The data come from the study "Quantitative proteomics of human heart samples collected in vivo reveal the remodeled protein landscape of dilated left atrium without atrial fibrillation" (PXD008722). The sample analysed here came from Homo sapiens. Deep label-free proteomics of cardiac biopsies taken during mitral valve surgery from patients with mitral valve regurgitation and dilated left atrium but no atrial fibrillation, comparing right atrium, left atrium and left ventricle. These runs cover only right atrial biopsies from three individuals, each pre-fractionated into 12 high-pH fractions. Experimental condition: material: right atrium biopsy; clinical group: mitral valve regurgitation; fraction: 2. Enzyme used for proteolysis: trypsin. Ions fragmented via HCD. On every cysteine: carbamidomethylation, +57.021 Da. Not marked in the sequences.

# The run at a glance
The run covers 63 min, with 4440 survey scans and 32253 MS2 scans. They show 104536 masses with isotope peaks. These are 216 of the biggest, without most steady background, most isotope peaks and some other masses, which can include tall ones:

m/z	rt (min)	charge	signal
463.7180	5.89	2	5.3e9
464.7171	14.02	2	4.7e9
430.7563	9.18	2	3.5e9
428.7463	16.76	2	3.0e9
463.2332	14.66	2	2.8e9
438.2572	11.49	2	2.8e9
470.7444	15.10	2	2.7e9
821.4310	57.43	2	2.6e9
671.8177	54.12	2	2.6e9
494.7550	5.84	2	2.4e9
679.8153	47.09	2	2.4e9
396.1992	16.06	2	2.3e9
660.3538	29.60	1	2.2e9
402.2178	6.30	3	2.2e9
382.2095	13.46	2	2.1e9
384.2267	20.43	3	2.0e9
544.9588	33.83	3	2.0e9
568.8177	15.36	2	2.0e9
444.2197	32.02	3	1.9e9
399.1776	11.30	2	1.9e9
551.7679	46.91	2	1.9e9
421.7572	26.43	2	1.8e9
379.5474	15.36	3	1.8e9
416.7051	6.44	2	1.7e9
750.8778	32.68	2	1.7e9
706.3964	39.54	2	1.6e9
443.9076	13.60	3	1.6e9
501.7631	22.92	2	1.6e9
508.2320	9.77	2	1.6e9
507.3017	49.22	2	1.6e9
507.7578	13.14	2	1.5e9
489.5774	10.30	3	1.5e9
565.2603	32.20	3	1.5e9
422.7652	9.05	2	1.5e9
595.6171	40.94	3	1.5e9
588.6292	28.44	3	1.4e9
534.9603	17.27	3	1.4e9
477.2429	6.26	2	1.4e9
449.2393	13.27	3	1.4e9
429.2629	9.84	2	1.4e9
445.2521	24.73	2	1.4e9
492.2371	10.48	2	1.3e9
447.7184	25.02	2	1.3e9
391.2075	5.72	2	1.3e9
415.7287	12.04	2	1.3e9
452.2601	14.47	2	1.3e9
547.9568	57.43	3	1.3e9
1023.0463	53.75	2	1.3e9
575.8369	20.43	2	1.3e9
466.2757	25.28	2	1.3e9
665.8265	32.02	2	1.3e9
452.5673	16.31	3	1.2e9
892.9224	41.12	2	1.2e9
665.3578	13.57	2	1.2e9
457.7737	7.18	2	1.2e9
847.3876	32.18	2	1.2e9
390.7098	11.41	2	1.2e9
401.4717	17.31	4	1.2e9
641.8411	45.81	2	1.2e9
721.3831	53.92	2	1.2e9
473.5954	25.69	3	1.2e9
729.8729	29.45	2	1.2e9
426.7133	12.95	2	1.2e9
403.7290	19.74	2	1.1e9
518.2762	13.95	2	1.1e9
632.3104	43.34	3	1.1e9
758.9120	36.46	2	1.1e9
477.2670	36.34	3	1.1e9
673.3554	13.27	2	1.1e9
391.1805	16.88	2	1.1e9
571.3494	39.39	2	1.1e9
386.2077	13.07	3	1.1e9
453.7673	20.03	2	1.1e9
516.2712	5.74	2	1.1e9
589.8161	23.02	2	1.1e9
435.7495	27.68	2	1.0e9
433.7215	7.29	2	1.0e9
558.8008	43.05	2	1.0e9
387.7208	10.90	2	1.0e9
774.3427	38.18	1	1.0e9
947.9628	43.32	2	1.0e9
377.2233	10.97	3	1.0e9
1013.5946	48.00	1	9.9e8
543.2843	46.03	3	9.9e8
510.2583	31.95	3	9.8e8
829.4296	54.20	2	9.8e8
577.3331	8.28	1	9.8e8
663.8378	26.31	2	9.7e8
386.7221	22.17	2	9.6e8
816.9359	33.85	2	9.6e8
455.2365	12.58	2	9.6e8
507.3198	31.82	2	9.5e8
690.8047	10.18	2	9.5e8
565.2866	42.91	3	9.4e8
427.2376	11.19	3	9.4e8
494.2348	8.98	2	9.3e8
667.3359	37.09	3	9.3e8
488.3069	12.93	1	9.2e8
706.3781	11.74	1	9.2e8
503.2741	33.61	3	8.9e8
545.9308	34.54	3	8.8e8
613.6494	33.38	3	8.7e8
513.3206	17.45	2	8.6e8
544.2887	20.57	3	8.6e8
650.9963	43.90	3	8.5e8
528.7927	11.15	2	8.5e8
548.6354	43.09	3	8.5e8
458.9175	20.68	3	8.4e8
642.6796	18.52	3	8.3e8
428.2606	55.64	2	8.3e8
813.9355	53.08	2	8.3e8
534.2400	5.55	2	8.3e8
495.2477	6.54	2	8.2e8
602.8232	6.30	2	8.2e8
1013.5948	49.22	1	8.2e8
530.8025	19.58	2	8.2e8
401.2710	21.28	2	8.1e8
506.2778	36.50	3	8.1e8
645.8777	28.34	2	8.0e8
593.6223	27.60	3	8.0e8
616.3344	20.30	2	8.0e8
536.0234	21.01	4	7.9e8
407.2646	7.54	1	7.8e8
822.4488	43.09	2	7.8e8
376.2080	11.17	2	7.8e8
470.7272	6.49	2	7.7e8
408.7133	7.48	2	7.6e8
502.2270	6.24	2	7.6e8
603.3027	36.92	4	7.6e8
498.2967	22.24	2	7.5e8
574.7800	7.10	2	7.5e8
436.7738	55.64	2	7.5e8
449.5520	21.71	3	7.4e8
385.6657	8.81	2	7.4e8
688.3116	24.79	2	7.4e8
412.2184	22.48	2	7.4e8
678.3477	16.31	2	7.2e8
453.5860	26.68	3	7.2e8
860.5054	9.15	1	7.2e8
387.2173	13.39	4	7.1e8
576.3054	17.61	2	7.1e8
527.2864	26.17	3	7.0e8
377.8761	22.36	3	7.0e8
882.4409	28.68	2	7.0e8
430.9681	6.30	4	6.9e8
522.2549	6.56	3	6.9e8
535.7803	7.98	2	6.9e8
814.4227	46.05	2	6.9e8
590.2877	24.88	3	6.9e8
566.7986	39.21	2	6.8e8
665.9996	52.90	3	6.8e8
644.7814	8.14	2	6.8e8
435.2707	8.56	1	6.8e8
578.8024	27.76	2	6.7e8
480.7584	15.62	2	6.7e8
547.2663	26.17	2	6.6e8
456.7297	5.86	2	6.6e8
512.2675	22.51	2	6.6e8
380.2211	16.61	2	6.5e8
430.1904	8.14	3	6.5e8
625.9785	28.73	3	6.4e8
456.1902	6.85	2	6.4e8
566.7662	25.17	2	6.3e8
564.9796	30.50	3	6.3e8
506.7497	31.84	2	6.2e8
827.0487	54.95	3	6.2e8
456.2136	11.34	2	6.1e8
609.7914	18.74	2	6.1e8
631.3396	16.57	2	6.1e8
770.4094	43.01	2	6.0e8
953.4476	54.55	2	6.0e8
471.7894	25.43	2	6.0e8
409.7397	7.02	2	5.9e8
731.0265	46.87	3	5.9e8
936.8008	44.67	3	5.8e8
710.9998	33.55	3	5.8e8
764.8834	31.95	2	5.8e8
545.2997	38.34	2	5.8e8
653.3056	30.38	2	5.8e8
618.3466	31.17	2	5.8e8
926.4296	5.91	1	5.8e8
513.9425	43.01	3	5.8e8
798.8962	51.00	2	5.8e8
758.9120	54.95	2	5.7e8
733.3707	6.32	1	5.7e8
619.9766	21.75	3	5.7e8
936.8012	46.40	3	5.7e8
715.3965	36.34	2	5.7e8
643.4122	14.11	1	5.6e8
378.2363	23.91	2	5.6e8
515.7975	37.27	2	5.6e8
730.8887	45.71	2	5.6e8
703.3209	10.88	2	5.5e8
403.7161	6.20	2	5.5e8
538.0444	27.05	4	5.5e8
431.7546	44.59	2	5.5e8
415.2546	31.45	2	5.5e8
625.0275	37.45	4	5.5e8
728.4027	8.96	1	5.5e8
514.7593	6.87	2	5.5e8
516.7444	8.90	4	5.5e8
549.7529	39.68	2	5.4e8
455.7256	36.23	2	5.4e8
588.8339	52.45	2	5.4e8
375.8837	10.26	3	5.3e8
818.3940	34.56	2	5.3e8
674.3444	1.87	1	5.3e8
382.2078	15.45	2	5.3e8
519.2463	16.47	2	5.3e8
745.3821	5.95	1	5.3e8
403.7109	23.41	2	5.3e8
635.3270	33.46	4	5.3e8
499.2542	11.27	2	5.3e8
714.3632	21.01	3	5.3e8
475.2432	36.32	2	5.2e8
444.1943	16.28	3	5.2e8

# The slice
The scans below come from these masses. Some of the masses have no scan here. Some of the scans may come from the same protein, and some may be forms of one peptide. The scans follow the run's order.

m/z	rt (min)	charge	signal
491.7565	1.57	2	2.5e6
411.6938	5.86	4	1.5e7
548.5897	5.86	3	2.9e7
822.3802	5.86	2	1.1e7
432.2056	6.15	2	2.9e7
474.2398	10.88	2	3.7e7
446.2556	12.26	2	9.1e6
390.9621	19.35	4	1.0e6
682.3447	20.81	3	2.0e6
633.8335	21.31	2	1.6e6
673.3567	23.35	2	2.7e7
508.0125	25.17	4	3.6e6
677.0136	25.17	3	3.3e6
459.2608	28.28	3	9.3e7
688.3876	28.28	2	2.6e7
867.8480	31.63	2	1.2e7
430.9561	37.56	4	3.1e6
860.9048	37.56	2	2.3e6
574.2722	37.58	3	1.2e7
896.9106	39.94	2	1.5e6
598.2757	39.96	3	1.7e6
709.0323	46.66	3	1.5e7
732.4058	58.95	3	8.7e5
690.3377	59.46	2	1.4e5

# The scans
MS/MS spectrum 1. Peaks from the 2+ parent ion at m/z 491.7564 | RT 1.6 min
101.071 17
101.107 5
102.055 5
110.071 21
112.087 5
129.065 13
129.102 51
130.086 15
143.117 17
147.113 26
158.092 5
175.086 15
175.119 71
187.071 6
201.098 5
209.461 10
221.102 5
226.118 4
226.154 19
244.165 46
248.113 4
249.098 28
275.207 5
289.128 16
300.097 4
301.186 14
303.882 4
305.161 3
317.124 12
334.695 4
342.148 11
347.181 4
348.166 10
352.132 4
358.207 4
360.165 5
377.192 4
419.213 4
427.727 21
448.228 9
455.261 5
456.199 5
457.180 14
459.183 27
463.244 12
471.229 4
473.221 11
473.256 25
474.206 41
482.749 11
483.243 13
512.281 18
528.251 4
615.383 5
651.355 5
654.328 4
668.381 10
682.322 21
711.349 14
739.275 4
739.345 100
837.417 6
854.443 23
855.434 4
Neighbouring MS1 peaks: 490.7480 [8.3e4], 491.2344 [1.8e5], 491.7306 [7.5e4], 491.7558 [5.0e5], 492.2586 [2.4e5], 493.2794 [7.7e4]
What it could be:
- GAGERGPGGPK - 0.99
From: Sorbin and SH3 domain-containing protein 1 (SORBS1, Q9BX66)
Ions assigned:
147.113	y1
244.165	y2
301.186	y3
358.207	y4
455.261	y5
512.281	y6
668.381	y7
334.695	y7^2
854.443	y9
427.727	y9^2
463.244	y10^2
129.065	b2
471.229	b5
528.251	b6
682.322	b8
739.345	b9
129.102	y1-H2O
130.086	y1-NH3
226.154	y2-H2O
651.355	y7-NH3
837.417	y9-NH3
419.213	y9-NH3^2
101.071	a2
158.092	a3
654.328	a8
711.349	a9
482.749	prec-H2O^2
483.243	prec-NH3^2
187.071	internal GE
101.107	imm K
102.055	imm E
112.087	imm R-NH3

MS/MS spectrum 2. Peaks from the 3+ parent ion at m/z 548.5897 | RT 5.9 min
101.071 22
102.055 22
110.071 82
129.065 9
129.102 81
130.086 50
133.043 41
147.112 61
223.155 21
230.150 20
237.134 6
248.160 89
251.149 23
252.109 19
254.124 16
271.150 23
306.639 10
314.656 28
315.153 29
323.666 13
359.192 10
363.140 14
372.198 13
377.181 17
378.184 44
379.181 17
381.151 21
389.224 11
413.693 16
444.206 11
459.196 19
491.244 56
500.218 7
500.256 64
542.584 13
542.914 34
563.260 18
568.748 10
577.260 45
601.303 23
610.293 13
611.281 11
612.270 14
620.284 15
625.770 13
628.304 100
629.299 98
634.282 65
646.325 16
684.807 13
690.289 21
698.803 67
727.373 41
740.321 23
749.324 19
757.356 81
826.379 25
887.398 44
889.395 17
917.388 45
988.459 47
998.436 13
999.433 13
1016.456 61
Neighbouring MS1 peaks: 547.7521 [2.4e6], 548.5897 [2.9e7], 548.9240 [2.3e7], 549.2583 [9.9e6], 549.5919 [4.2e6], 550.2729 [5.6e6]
What it could be:
- NRTQEQCVHNETK - 0.99
From: Dynamin-like GTPase OPA1, mitochondrial (OPA1, O60313)
Ions assigned:
147.112	y1
248.160	y2
491.244	y4
628.304	y5
314.656	y5^2
727.373	y6
887.398	y7
444.206	y7^2
271.150	b2
372.198	b3
500.256	b4
629.299	b5
315.153	b5^2
757.356	b6
379.181	b6^2
917.388	b7
459.196	b7^2
1016.456	b8
577.260	b9^2
634.282	b10^2
698.803	b11^2
749.324	b12^2
129.102	y1-H2O
130.086	y1-NH3
230.150	y2-H2O
359.192	y3-H2O
610.293	y5-H2O
254.124	b2-NH3
612.270	b5-NH3
306.639	b5-NH3^2
998.436	b8-H2O
999.433	b8-NH3
500.218	b8-NH3^2
568.748	b9-NH3^2
625.770	b10-NH3^2
690.289	b11-NH3^2
601.303	a5
889.395	a7
988.459	a8
542.584	prec-H2O^3
542.914	prec-NH3^3
237.134	internal VH
252.109	internal HN
363.140	internal HNE-H2O
381.151	internal HNE
101.071	imm Q
102.055	imm E
110.071	imm H
133.043	imm C(cam)

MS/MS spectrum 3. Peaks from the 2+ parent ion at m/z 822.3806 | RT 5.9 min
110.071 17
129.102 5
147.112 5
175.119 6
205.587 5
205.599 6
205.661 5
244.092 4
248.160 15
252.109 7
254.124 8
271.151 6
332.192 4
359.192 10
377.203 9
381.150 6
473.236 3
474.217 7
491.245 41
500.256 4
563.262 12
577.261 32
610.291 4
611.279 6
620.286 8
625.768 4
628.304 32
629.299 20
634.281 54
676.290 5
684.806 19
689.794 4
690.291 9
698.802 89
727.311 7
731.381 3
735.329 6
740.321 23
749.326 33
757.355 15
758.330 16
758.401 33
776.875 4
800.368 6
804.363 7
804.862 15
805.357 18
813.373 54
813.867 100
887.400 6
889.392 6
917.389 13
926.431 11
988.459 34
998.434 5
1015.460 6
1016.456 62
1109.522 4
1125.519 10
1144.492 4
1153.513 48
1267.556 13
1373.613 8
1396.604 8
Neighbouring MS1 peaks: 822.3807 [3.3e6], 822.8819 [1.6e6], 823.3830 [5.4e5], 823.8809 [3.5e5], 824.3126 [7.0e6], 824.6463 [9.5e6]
Same neutral mass as scan 2, in a different charge state and at about the same time. The peaks in common include scan 2's b10^2, b11^2, b12^2, y1, y2, y4, y5 and y7.
What it could be:
- NRTQEQCVHNETK - 0.99
From: Dynamin-like GTPase OPA1, mitochondrial (OPA1, O60313)
Ions assigned:
147.112	y1
248.160	y2
377.203	y3
491.245	y4
628.304	y5
887.400	y7
1015.460	y8
1144.492	y9
1373.613	y11
271.151	b2
500.256	b4
629.299	b5
757.355	b6
917.389	b7
1016.456	b8
1153.513	b9
577.261	b9^2
1267.556	b10
634.281	b10^2
1396.604	b11
698.802	b11^2
749.326	b12^2
129.102	y1-H2O
359.192	y3-H2O
473.236	y4-H2O
474.217	y4-NH3
610.291	y5-H2O
254.124	b2-NH3
625.768	b10-NH3^2
689.794	b11-H2O^2
690.291	b11-NH3^2
889.392	a7
988.459	a8
1125.519	a9
813.373	prec-H2O^2
813.867	prec-NH3^2
244.092	internal NE
252.109	internal HN
381.150	internal HNE
110.071	imm H

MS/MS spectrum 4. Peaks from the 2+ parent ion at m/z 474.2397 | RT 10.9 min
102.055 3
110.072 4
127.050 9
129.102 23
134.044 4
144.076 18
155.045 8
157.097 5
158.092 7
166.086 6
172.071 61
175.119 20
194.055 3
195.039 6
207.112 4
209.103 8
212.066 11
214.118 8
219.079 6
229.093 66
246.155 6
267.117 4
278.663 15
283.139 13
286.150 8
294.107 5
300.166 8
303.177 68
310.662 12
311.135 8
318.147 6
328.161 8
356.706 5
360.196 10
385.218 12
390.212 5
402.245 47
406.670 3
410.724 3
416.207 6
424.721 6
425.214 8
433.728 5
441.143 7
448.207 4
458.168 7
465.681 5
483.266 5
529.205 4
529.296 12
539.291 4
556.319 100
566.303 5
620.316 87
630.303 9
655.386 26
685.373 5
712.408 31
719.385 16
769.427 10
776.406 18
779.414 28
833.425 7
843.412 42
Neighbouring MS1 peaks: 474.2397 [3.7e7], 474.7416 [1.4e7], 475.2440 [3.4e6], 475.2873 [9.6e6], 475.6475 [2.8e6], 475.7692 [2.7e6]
What it could be:
- NGGVM[+15.9949]AVGAR - 0.99
From: Translational activator of cytochrome c oxidase 1 (TACO1, Q9BSH4)
Ions assigned:
175.119	y1
246.155	y2
303.177	y3
402.245	y4
620.316	y6
310.662	y6^2
719.385	y7
360.196	y7^2
776.406	y8
833.425	y9
172.071	b2
229.093	b3
328.161	b4
158.092	y1-NH3
286.150	y3-NH3
385.218	y4-NH3
556.319	y6-CH4SO
278.663	y6-CH4SO^2
655.386	y7-CH4SO
712.408	y8-CH4SO
769.427	y9-CH4SO
155.045	b2-NH3
212.066	b3-NH3
311.135	b4-NH3
458.168	b5-NH3
529.205	b6-NH3
144.076	a2
300.166	a4
129.102	internal GV-CO
157.097	internal GV
214.118	internal GGV
219.079	internal M[+15.9949]A
318.147	internal VM[+15.9949]A

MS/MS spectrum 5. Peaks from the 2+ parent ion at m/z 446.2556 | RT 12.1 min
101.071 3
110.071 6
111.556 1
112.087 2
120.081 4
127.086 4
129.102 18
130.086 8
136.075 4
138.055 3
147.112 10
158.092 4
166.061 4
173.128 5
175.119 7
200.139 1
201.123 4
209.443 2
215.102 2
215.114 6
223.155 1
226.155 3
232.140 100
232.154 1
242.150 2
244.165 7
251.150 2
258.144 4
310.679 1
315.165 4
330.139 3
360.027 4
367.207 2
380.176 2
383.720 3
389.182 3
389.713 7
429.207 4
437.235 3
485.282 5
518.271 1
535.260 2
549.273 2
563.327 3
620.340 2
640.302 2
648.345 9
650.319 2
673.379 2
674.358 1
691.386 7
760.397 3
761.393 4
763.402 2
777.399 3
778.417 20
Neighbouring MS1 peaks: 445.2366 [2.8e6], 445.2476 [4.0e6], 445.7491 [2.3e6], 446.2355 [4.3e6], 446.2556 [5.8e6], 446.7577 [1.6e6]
What it could be: unknown

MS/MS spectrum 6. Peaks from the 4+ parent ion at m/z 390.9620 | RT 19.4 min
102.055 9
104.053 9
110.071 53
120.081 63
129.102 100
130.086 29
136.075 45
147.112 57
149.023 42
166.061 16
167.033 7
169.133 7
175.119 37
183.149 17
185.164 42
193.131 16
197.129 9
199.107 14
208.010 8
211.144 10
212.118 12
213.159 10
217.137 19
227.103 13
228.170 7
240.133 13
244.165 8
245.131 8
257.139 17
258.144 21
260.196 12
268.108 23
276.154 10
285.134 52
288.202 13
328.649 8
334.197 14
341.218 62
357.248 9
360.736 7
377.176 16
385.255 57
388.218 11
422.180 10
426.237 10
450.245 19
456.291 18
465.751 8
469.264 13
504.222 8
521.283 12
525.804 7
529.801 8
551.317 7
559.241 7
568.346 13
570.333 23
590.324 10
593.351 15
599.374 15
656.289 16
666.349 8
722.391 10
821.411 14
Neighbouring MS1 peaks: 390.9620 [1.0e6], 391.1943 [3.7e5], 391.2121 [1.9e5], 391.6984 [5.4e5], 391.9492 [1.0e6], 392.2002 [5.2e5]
What it could be:
- FHPELSKEHAPIR - 0.99
From: E3 ubiquitin-protein ligase MYCBP2 (MYCBP2, O75592)
Ions assigned:
175.119	y1
288.202	y2
385.255	y3
193.131	y3^2
456.291	y4
593.351	y5
722.391	y6
469.264	y8^2
525.804	y9^2
590.324	y10^2
426.237	y11^3
285.134	b2
257.139	a2
102.055	imm E
110.071	imm H
120.081	imm F

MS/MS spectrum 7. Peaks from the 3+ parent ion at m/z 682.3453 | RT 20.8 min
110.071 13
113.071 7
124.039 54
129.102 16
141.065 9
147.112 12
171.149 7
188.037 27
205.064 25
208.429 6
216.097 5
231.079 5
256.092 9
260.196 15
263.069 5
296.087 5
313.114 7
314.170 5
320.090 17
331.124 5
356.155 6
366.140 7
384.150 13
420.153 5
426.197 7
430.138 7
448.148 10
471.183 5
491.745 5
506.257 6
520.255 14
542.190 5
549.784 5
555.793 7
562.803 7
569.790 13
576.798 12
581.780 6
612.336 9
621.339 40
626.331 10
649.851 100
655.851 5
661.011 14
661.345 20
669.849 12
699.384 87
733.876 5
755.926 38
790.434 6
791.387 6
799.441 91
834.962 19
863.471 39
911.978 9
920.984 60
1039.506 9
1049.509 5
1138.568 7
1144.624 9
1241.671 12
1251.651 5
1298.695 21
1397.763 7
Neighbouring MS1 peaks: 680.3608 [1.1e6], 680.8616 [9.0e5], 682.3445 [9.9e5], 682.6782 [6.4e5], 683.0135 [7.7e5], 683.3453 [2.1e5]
What it could be:
- GM[+15.9949]DGASIVGPP[+15.9949]GPRGPP[+15.9949]GHIK - 0.55
- other - 0.45
From: Collagen alpha-1(XV) chain (COL15A1, P39059), if the peptide is right
Ions assigned:
147.112	y1
260.196	y2
1144.624	y11
1241.671	y12
621.339	y12^2
1298.695	y13
649.851	y13^2
1397.763	y14
699.384	y14^2
755.926	y15^2
799.441	y16^2
834.962	y17^2
863.471	y18^2
920.984	y19^2
205.064	b2
320.090	b3
448.148	b5
129.102	y1-H2O
790.434	y16-H2O^2
911.978	y19-H2O^2
141.065	b2-CH4SO
256.092	b3-CH4SO
313.114	b4-CH4SO
384.150	b5-CH4SO
430.138	b5-H2O
471.183	b6-CH4SO
420.153	a5
661.011	prec-CH4SO^3
216.097	internal GAS
263.069	internal M[+15.9949]D
331.124	internal DGAS
110.071	imm H
661.345	prec-CH4SO^3 M+1

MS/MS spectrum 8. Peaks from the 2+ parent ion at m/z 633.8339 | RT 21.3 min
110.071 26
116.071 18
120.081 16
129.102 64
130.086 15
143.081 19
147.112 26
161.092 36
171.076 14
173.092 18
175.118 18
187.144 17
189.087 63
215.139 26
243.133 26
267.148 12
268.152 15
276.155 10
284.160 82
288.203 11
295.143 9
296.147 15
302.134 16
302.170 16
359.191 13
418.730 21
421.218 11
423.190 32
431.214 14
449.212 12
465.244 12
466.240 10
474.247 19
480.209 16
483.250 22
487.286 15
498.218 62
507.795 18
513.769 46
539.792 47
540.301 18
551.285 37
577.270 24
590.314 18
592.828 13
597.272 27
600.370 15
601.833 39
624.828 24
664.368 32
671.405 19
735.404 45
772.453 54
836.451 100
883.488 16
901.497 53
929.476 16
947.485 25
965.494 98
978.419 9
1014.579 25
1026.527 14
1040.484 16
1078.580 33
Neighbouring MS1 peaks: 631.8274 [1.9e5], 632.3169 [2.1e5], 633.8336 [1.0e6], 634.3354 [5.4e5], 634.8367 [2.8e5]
What it could be:
- STIETALKM[+15.9949]EK - 0.99
From: Translational activator of cytochrome c oxidase 1 (TACO1, Q9BSH4)
Ions assigned:
147.112	y1
276.155	y2
423.190	y3
551.285	y4
664.368	y5
735.404	y6
836.451	y7
418.730	y7^2
965.494	y8
483.250	y8^2
1078.580	y9
539.792	y9^2
590.314	y10^2
189.087	b2
302.170	b3
431.214	b4
129.102	y1-H2O
130.086	y1-NH3
359.191	y3-CH4SO
487.286	y4-CH4SO
600.370	y5-CH4SO
671.405	y6-CH4SO
772.453	y7-CH4SO
901.497	y8-CH4SO
947.485	y8-H2O
474.247	y8-H2O^2
1014.579	y9-CH4SO
507.795	y9-CH4SO^2
171.076	b2-H2O
284.160	b3-H2O
161.092	a2
601.833	prec-CH4SO^2
624.828	prec-H2O^2
173.092	internal TA
187.144	internal TI-CO
215.139	internal TI
243.133	internal IE
302.134	internal ETA

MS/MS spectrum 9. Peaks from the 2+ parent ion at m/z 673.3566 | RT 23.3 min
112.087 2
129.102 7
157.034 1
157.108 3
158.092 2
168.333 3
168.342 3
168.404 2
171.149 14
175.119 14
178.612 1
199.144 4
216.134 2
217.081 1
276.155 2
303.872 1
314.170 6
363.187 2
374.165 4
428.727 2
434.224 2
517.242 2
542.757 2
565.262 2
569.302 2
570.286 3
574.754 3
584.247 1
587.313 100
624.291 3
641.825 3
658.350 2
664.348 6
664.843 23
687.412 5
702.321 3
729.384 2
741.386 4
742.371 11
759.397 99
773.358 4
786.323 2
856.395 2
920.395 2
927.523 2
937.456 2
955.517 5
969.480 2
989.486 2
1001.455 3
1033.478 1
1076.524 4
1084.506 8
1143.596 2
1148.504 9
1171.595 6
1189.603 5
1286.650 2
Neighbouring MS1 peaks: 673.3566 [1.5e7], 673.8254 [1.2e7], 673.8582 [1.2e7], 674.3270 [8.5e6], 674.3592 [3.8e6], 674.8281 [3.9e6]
What it could be:
- RLSSLSDPVSER - 0.99
From: Sorbin and SH3 domain-containing protein 1 (SORBS1, Q9BX66)
Ions assigned:
175.119	y1
587.313	y5
989.486	y9
1076.524	y10
1189.603	y11
759.397	b7
428.727	b8^2
955.517	b9
1171.595	b11
157.108	y1-H2O
158.092	y1-NH3
374.165	y3-NH3
569.302	y5-H2O
570.286	y5-NH3
741.386	b7-H2O
742.371	b7-NH3
927.523	a9
1143.596	a11
664.348	prec-H2O^2
664.843	prec-NH3^2
217.081	internal SE
112.087	imm R-NH3
Probably mixed in: VVDLM[+15.9949]AHMASKE (2+), giving b2 199.144, y2 276.155, b3 314.170, y3 363.187, y4 434.224, y5 565.262, y6 702.321, y7 773.358, y8 920.395, y9 1033.478, y10 1148.504

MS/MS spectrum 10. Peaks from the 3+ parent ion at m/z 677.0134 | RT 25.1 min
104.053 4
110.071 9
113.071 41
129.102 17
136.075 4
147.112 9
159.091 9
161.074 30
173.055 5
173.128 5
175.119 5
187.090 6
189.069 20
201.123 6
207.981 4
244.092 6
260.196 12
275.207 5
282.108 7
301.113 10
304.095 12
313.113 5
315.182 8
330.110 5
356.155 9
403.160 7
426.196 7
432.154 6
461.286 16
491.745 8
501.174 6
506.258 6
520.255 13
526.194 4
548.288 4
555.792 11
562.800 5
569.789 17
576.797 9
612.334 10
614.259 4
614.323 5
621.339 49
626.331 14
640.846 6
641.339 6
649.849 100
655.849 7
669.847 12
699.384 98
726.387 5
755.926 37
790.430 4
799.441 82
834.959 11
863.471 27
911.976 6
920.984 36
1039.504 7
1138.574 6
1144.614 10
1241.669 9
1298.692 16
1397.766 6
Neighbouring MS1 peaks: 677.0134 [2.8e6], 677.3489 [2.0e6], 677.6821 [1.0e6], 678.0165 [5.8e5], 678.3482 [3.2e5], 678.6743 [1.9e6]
What it could be:
- GMDGASIVGPP[+15.9949]GPRGPP[+15.9949]GHIK - 0.55
- other - 0.45
From: Collagen alpha-1(XV) chain (COL15A1, P39059), if the peptide is right
Ions assigned:
147.112	y1
260.196	y2
1144.614	y11
1241.669	y12
621.339	y12^2
1298.692	y13
649.849	y13^2
1397.766	y14
699.384	y14^2
755.926	y15^2
799.441	y16^2
834.959	y17^2
863.471	y18^2
920.984	y19^2
614.323	y19^3
189.069	b2
304.095	b3
432.154	b5
129.102	y1-H2O
641.339	y13-NH3^2
790.430	y16-H2O^2
911.976	y19-H2O^2
501.174	b6-H2O
614.259	b7-H2O
161.074	a2
173.055	internal DG
173.128	internal SI-CO
201.123	internal SI
244.092	internal DGA
104.053	imm M
110.071	imm H

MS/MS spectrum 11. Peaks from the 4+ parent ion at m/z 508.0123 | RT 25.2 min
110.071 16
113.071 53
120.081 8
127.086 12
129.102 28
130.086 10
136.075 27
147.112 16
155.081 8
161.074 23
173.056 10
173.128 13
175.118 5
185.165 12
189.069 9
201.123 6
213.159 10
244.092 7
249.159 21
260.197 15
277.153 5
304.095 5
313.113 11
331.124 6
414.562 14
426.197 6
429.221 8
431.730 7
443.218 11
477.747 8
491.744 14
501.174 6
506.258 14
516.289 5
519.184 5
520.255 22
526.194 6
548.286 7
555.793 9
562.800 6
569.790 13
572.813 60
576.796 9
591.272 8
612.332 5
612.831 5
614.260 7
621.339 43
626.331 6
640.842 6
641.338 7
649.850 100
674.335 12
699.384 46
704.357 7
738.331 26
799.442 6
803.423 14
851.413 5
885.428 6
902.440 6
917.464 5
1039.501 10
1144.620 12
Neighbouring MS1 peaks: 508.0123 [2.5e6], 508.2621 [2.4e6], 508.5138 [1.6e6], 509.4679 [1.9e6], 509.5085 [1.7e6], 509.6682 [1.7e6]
What it could be:
- GMDGASIVGPP[+15.9949]GPRGPP[+15.9949]GHIK - 0.65
- other - 0.35
From: Collagen alpha-1(XV) chain (COL15A1, P39059), if the peptide is right
Ions assigned:
147.112	y1
260.197	y2
516.289	y10^2
1144.620	y11
572.813	y11^2
621.339	y12^2
414.562	y12^3
649.850	y13^2
699.384	y14^2
799.442	y16^2
189.069	b2
304.095	b3
519.184	b6
129.102	y1-H2O
130.086	y1-NH3
612.831	y12-NH3^2
641.338	y13-NH3^2
501.174	b6-H2O
614.260	b7-H2O
161.074	a2
127.086	internal GP-CO
155.081	internal GP
173.056	internal DG
173.128	internal SI-CO
185.165	internal IV-CO
201.123	internal SI
213.159	internal IV
244.092	internal DGA
331.124	internal DGAS
110.071	imm H

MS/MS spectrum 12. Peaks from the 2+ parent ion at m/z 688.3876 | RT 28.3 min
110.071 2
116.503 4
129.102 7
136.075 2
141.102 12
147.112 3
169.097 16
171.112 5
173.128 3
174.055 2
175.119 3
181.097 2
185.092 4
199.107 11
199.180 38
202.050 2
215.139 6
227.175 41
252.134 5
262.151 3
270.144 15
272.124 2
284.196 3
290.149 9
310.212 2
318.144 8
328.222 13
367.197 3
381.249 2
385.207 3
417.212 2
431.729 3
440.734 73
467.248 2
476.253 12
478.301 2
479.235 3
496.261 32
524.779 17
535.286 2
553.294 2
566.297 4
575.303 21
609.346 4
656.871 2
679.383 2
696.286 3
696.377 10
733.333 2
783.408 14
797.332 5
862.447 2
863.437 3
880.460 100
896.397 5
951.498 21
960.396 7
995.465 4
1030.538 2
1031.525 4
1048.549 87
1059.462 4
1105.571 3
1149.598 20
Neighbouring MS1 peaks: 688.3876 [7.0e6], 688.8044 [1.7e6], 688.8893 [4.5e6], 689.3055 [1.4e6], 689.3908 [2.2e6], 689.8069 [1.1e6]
What it could be:
- LITPAPSSLPHSR - 0.99
From: Sorbin and SH3 domain-containing protein 1 (SORBS1, Q9BX66)
Ions assigned:
175.119	y1
262.151	y2
496.261	y4
609.346	y5
696.377	y6
783.408	y7
880.460	y8
440.734	y8^2
951.498	y9
476.253	y9^2
1048.549	y10
524.779	y10^2
1149.598	y11
575.303	y11^2
227.175	b2
328.222	b3
479.235	y4-NH3
862.447	y8-H2O
863.437	y8-NH3
431.729	y8-H2O^2
467.248	y9-H2O^2
1030.538	y10-H2O
1031.525	y10-NH3
566.297	y11-H2O^2
310.212	b3-H2O
478.301	b5-H2O
199.180	a2
679.383	prec-H2O^2
141.102	internal PA-CO
169.097	internal PA
171.112	internal TP-CO
181.097	internal TP-H2O
185.092	internal PS
199.107	internal TP
215.139	internal IT
252.134	internal TPA-H2O
270.144	internal TPA
272.124	internal PSS
367.197	internal TPAP
385.207	internal PSSL
553.294	internal PAPSSL
110.071	imm H

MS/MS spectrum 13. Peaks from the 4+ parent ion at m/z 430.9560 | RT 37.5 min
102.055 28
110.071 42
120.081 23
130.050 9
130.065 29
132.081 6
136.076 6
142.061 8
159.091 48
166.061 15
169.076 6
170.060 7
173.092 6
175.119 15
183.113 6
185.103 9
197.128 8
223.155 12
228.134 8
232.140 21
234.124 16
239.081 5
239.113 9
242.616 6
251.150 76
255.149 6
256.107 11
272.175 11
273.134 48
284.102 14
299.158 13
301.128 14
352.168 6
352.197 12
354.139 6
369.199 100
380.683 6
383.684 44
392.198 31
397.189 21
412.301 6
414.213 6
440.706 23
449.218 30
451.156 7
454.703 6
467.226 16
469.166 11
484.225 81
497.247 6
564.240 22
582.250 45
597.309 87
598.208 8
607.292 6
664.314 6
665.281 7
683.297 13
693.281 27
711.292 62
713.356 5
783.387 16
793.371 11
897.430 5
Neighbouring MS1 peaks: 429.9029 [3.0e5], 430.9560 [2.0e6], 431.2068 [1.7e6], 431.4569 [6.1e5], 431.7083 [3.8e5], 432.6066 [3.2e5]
What it could be:
- LHTDDELNWLDHGR - 0.99
From: Talin-1 (TLN1, Q9Y490)
Ions assigned:
175.119	y1
232.140	y2
369.199	y3
185.103	y3^2
484.225	y4
242.616	y4^2
597.309	y5
299.158	y5^2
783.387	y6
392.198	y6^2
897.430	y7
449.218	y7^2
251.150	b2
352.197	b3
467.226	b4
582.250	b5
711.292	b6
352.168	y3-NH3
383.684	y6-NH3^2
440.706	y7-NH3^2
497.247	y8-NH3^2
564.240	b5-H2O
693.281	b6-H2O
223.155	a2
683.297	a6
228.134	internal LN
239.113	internal HT
273.134	internal NW-CO
301.128	internal NW
354.139	internal HTD
414.213	internal LNW
469.166	internal HTDD
102.055	imm E
110.071	imm H
159.091	imm W

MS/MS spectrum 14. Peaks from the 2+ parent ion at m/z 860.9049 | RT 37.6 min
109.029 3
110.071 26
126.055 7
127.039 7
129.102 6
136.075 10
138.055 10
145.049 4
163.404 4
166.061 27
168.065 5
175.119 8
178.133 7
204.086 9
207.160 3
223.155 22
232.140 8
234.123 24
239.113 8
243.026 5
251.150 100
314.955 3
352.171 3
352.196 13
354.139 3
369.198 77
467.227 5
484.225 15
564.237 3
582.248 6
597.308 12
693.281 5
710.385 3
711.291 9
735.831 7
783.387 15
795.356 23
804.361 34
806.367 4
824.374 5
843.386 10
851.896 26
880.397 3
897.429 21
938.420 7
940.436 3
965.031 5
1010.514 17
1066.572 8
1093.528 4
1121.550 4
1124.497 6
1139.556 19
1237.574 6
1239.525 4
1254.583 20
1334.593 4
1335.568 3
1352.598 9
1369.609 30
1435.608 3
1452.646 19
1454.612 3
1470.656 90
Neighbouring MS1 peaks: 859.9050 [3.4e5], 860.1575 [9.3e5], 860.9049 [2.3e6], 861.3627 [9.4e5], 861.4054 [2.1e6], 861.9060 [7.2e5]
The same neutral mass as scan 13, at another charge and at about the same time. Shared peaks include that scan's b6, y1, y2, y3, y4, y5, y6 and y7.
What it could be:
- LHTDDELNWLDHGR - 0.99
From: Talin-1 (TLN1, Q9Y490)
Ions assigned:
175.119	y1
232.140	y2
369.198	y3
484.225	y4
597.308	y5
783.387	y6
897.429	y7
1010.514	y8
1139.556	y9
1254.583	y10
1369.609	y11
1470.656	y12
735.831	y12^2
804.361	y13^2
251.150	b2
352.196	b3
467.227	b4
582.248	b5
711.291	b6
824.374	b7
938.420	b8
1124.497	b9
1237.574	b10
1352.598	b11
352.171	y3-NH3
880.397	y7-NH3
1121.550	y9-H2O
1452.646	y12-H2O
795.356	y13-H2O^2
564.237	b5-H2O
693.281	b6-H2O
806.367	b7-H2O
1334.593	b11-H2O
223.155	a2
851.896	prec-H2O^2
239.113	internal HT
354.139	internal HTD
110.071	imm H

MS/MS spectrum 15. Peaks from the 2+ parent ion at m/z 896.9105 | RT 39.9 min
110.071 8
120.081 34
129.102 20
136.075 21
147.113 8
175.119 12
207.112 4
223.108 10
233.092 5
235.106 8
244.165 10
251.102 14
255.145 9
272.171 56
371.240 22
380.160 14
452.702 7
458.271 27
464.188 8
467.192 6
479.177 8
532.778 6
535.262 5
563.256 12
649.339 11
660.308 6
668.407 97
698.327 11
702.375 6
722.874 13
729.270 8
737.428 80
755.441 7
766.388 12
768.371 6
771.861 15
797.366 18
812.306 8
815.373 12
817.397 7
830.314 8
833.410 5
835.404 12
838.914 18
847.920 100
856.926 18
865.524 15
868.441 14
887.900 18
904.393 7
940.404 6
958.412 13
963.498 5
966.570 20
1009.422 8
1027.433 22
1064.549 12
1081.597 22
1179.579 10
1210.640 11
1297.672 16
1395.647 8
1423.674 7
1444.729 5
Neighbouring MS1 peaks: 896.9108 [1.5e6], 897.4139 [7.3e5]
What it could be:
- YSFSEDTKS[+79.9663]PLSVPR - 0.99
From: Sorbin and SH3 domain-containing protein 1 (SORBS1, Q9BX66)
Ions assigned:
175.119	y1
272.171	y2
371.240	y3
458.271	y4
668.407	y6
835.404	y7
963.498	y8
1064.549	y9
532.778	y9^2
1179.579	y10
1395.647	y12
698.327	y12^2
771.861	y13^2
815.373	y14^2
251.102	b2
729.270	b6
830.314	b7
958.412	b8
255.145	y2-NH3
737.428	y7-H3PO4
817.397	y7-H2O
865.524	y8-H3PO4
966.570	y9-H3PO4
1081.597	y10-H3PO4
1210.640	y11-H3PO4
1297.672	y12-H3PO4
649.339	y12-H3PO4^2
1444.729	y13-H3PO4
722.874	y13-H3PO4^2
766.388	y14-H3PO4^2
233.092	b2-H2O
380.160	b3-H2O
467.192	b4-H2O
812.306	b7-H2O
940.404	b8-H2O
1027.433	b9-H3PO4
1423.674	b13-H3PO4
223.108	a2
847.920	prec-H3PO4^2
887.900	prec-H2O^2
207.112	internal SF-CO
235.106	internal SF
479.177	internal FSED
120.081	imm F
136.075	imm Y

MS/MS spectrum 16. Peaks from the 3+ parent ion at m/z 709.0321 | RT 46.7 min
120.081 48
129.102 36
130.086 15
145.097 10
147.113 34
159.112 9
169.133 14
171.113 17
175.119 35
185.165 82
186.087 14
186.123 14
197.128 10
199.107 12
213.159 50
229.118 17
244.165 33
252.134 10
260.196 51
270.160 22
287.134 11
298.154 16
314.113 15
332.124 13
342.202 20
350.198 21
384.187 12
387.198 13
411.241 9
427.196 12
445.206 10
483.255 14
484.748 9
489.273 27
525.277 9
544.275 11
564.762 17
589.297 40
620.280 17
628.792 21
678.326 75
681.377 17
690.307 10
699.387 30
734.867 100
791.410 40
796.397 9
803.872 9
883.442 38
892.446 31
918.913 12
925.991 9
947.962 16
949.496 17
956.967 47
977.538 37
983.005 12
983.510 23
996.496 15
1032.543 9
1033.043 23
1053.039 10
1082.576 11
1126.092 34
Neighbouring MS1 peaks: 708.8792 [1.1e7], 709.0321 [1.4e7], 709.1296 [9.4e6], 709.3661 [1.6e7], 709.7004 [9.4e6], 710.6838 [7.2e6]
What it could be: unassigned

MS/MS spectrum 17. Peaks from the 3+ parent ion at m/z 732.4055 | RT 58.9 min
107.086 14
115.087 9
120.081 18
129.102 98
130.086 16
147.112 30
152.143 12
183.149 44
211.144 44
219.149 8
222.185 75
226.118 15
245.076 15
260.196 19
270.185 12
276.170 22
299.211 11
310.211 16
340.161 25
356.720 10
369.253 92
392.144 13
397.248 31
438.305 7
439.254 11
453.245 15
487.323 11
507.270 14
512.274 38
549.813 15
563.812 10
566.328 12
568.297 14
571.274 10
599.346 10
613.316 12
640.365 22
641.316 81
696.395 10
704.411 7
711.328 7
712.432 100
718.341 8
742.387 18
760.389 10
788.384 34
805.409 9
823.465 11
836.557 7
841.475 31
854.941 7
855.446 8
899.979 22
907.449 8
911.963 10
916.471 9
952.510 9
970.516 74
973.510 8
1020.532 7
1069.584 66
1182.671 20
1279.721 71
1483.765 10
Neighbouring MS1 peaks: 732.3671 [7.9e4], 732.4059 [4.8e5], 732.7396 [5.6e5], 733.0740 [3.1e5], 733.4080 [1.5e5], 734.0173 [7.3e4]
What it could be:
- AEPKKVTSWVLN[+0.9840]TFLGYLK - 0.55
- other - 0.45
From: Glutamyl-tRNA(Gln) amidotransferase subunit B, mitochondrial (GATB, O75879), if the peptide is right
Ions assigned:
147.112	y1
260.196	y2
1069.584	y9
841.475	b8
563.812	b10^2
129.102	y1-H2O
130.086	y1-NH3
823.465	b8-H2O
120.081	imm F

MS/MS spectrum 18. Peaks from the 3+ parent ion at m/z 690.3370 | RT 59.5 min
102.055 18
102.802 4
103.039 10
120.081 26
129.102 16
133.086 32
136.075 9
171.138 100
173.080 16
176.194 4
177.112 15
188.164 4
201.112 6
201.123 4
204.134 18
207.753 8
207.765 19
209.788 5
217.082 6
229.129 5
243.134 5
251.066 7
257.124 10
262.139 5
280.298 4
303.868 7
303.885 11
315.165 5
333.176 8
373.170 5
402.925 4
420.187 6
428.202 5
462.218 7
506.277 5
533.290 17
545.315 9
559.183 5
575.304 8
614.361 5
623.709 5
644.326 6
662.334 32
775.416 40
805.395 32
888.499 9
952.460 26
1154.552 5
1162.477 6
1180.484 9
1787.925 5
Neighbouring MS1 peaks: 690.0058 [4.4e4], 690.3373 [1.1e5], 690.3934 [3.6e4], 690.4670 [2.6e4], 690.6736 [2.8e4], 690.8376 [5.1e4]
What it could be: no confident match

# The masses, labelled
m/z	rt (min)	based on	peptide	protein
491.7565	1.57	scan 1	GAGERGPGGPK	SORBS1
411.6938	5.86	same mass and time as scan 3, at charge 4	NRTQEQCVHNETK	OPA1
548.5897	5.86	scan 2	NRTQEQCVHNETK	OPA1
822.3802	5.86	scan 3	NRTQEQCVHNETK	OPA1
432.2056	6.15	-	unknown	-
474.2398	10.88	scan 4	NGGVM[+15.9949]AVGAR	TACO1
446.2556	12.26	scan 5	unknown	-
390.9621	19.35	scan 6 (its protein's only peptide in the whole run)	FHPELSKEHAPIR	MYCBP2 (rests on one peptide)
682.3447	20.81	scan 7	GM[+15.9949]DGASIVGPP[+15.9949]GPRGPP[+15.9949]GHIK (uncertain)	COL15A1, if the peptide is right
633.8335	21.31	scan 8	STIETALKM[+15.9949]EK	TACO1
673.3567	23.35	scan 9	RLSSLSDPVSER	SORBS1
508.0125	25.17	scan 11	GMDGASIVGPP[+15.9949]GPRGPP[+15.9949]GHIK (uncertain)	COL15A1, if the peptide is right
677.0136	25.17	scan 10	GMDGASIVGPP[+15.9949]GPRGPP[+15.9949]GHIK (uncertain)	COL15A1, if the peptide is right
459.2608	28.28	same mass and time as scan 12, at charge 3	LITPAPSSLPHSR	SORBS1
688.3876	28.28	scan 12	LITPAPSSLPHSR	SORBS1
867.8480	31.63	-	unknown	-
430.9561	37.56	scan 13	LHTDDELNWLDHGR	TLN1
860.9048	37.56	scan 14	LHTDDELNWLDHGR	TLN1
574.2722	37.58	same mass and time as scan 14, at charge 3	LHTDDELNWLDHGR	TLN1
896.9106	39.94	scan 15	YSFSEDTKS[+79.9663]PLSVPR	SORBS1
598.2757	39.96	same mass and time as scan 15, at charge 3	YSFSEDTKS[+79.9663]PLSVPR	SORBS1
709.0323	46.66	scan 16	unknown	-
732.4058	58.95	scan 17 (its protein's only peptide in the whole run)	AEPKKVTSWVLN[+0.9840]TFLGYLK (uncertain)	GATB, if the peptide is right (rests on one peptide)
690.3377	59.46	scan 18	unknown	-

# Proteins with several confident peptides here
- Scans 1, 9, 12 and 15: 4 peptides of Sorbin and SH3 domain-containing protein 1 (SORBS1, Q9BX66). These scans cover residues 323-334, 464-478, 962-974 and 1134-1144 of its 1292 residues.
- Scans 4 and 8: 2 peptides of Translational activator of cytochrome c oxidase 1 (TACO1, Q9BSH4). These scans cover residues 120-130 and 171-180 of its 297 residues.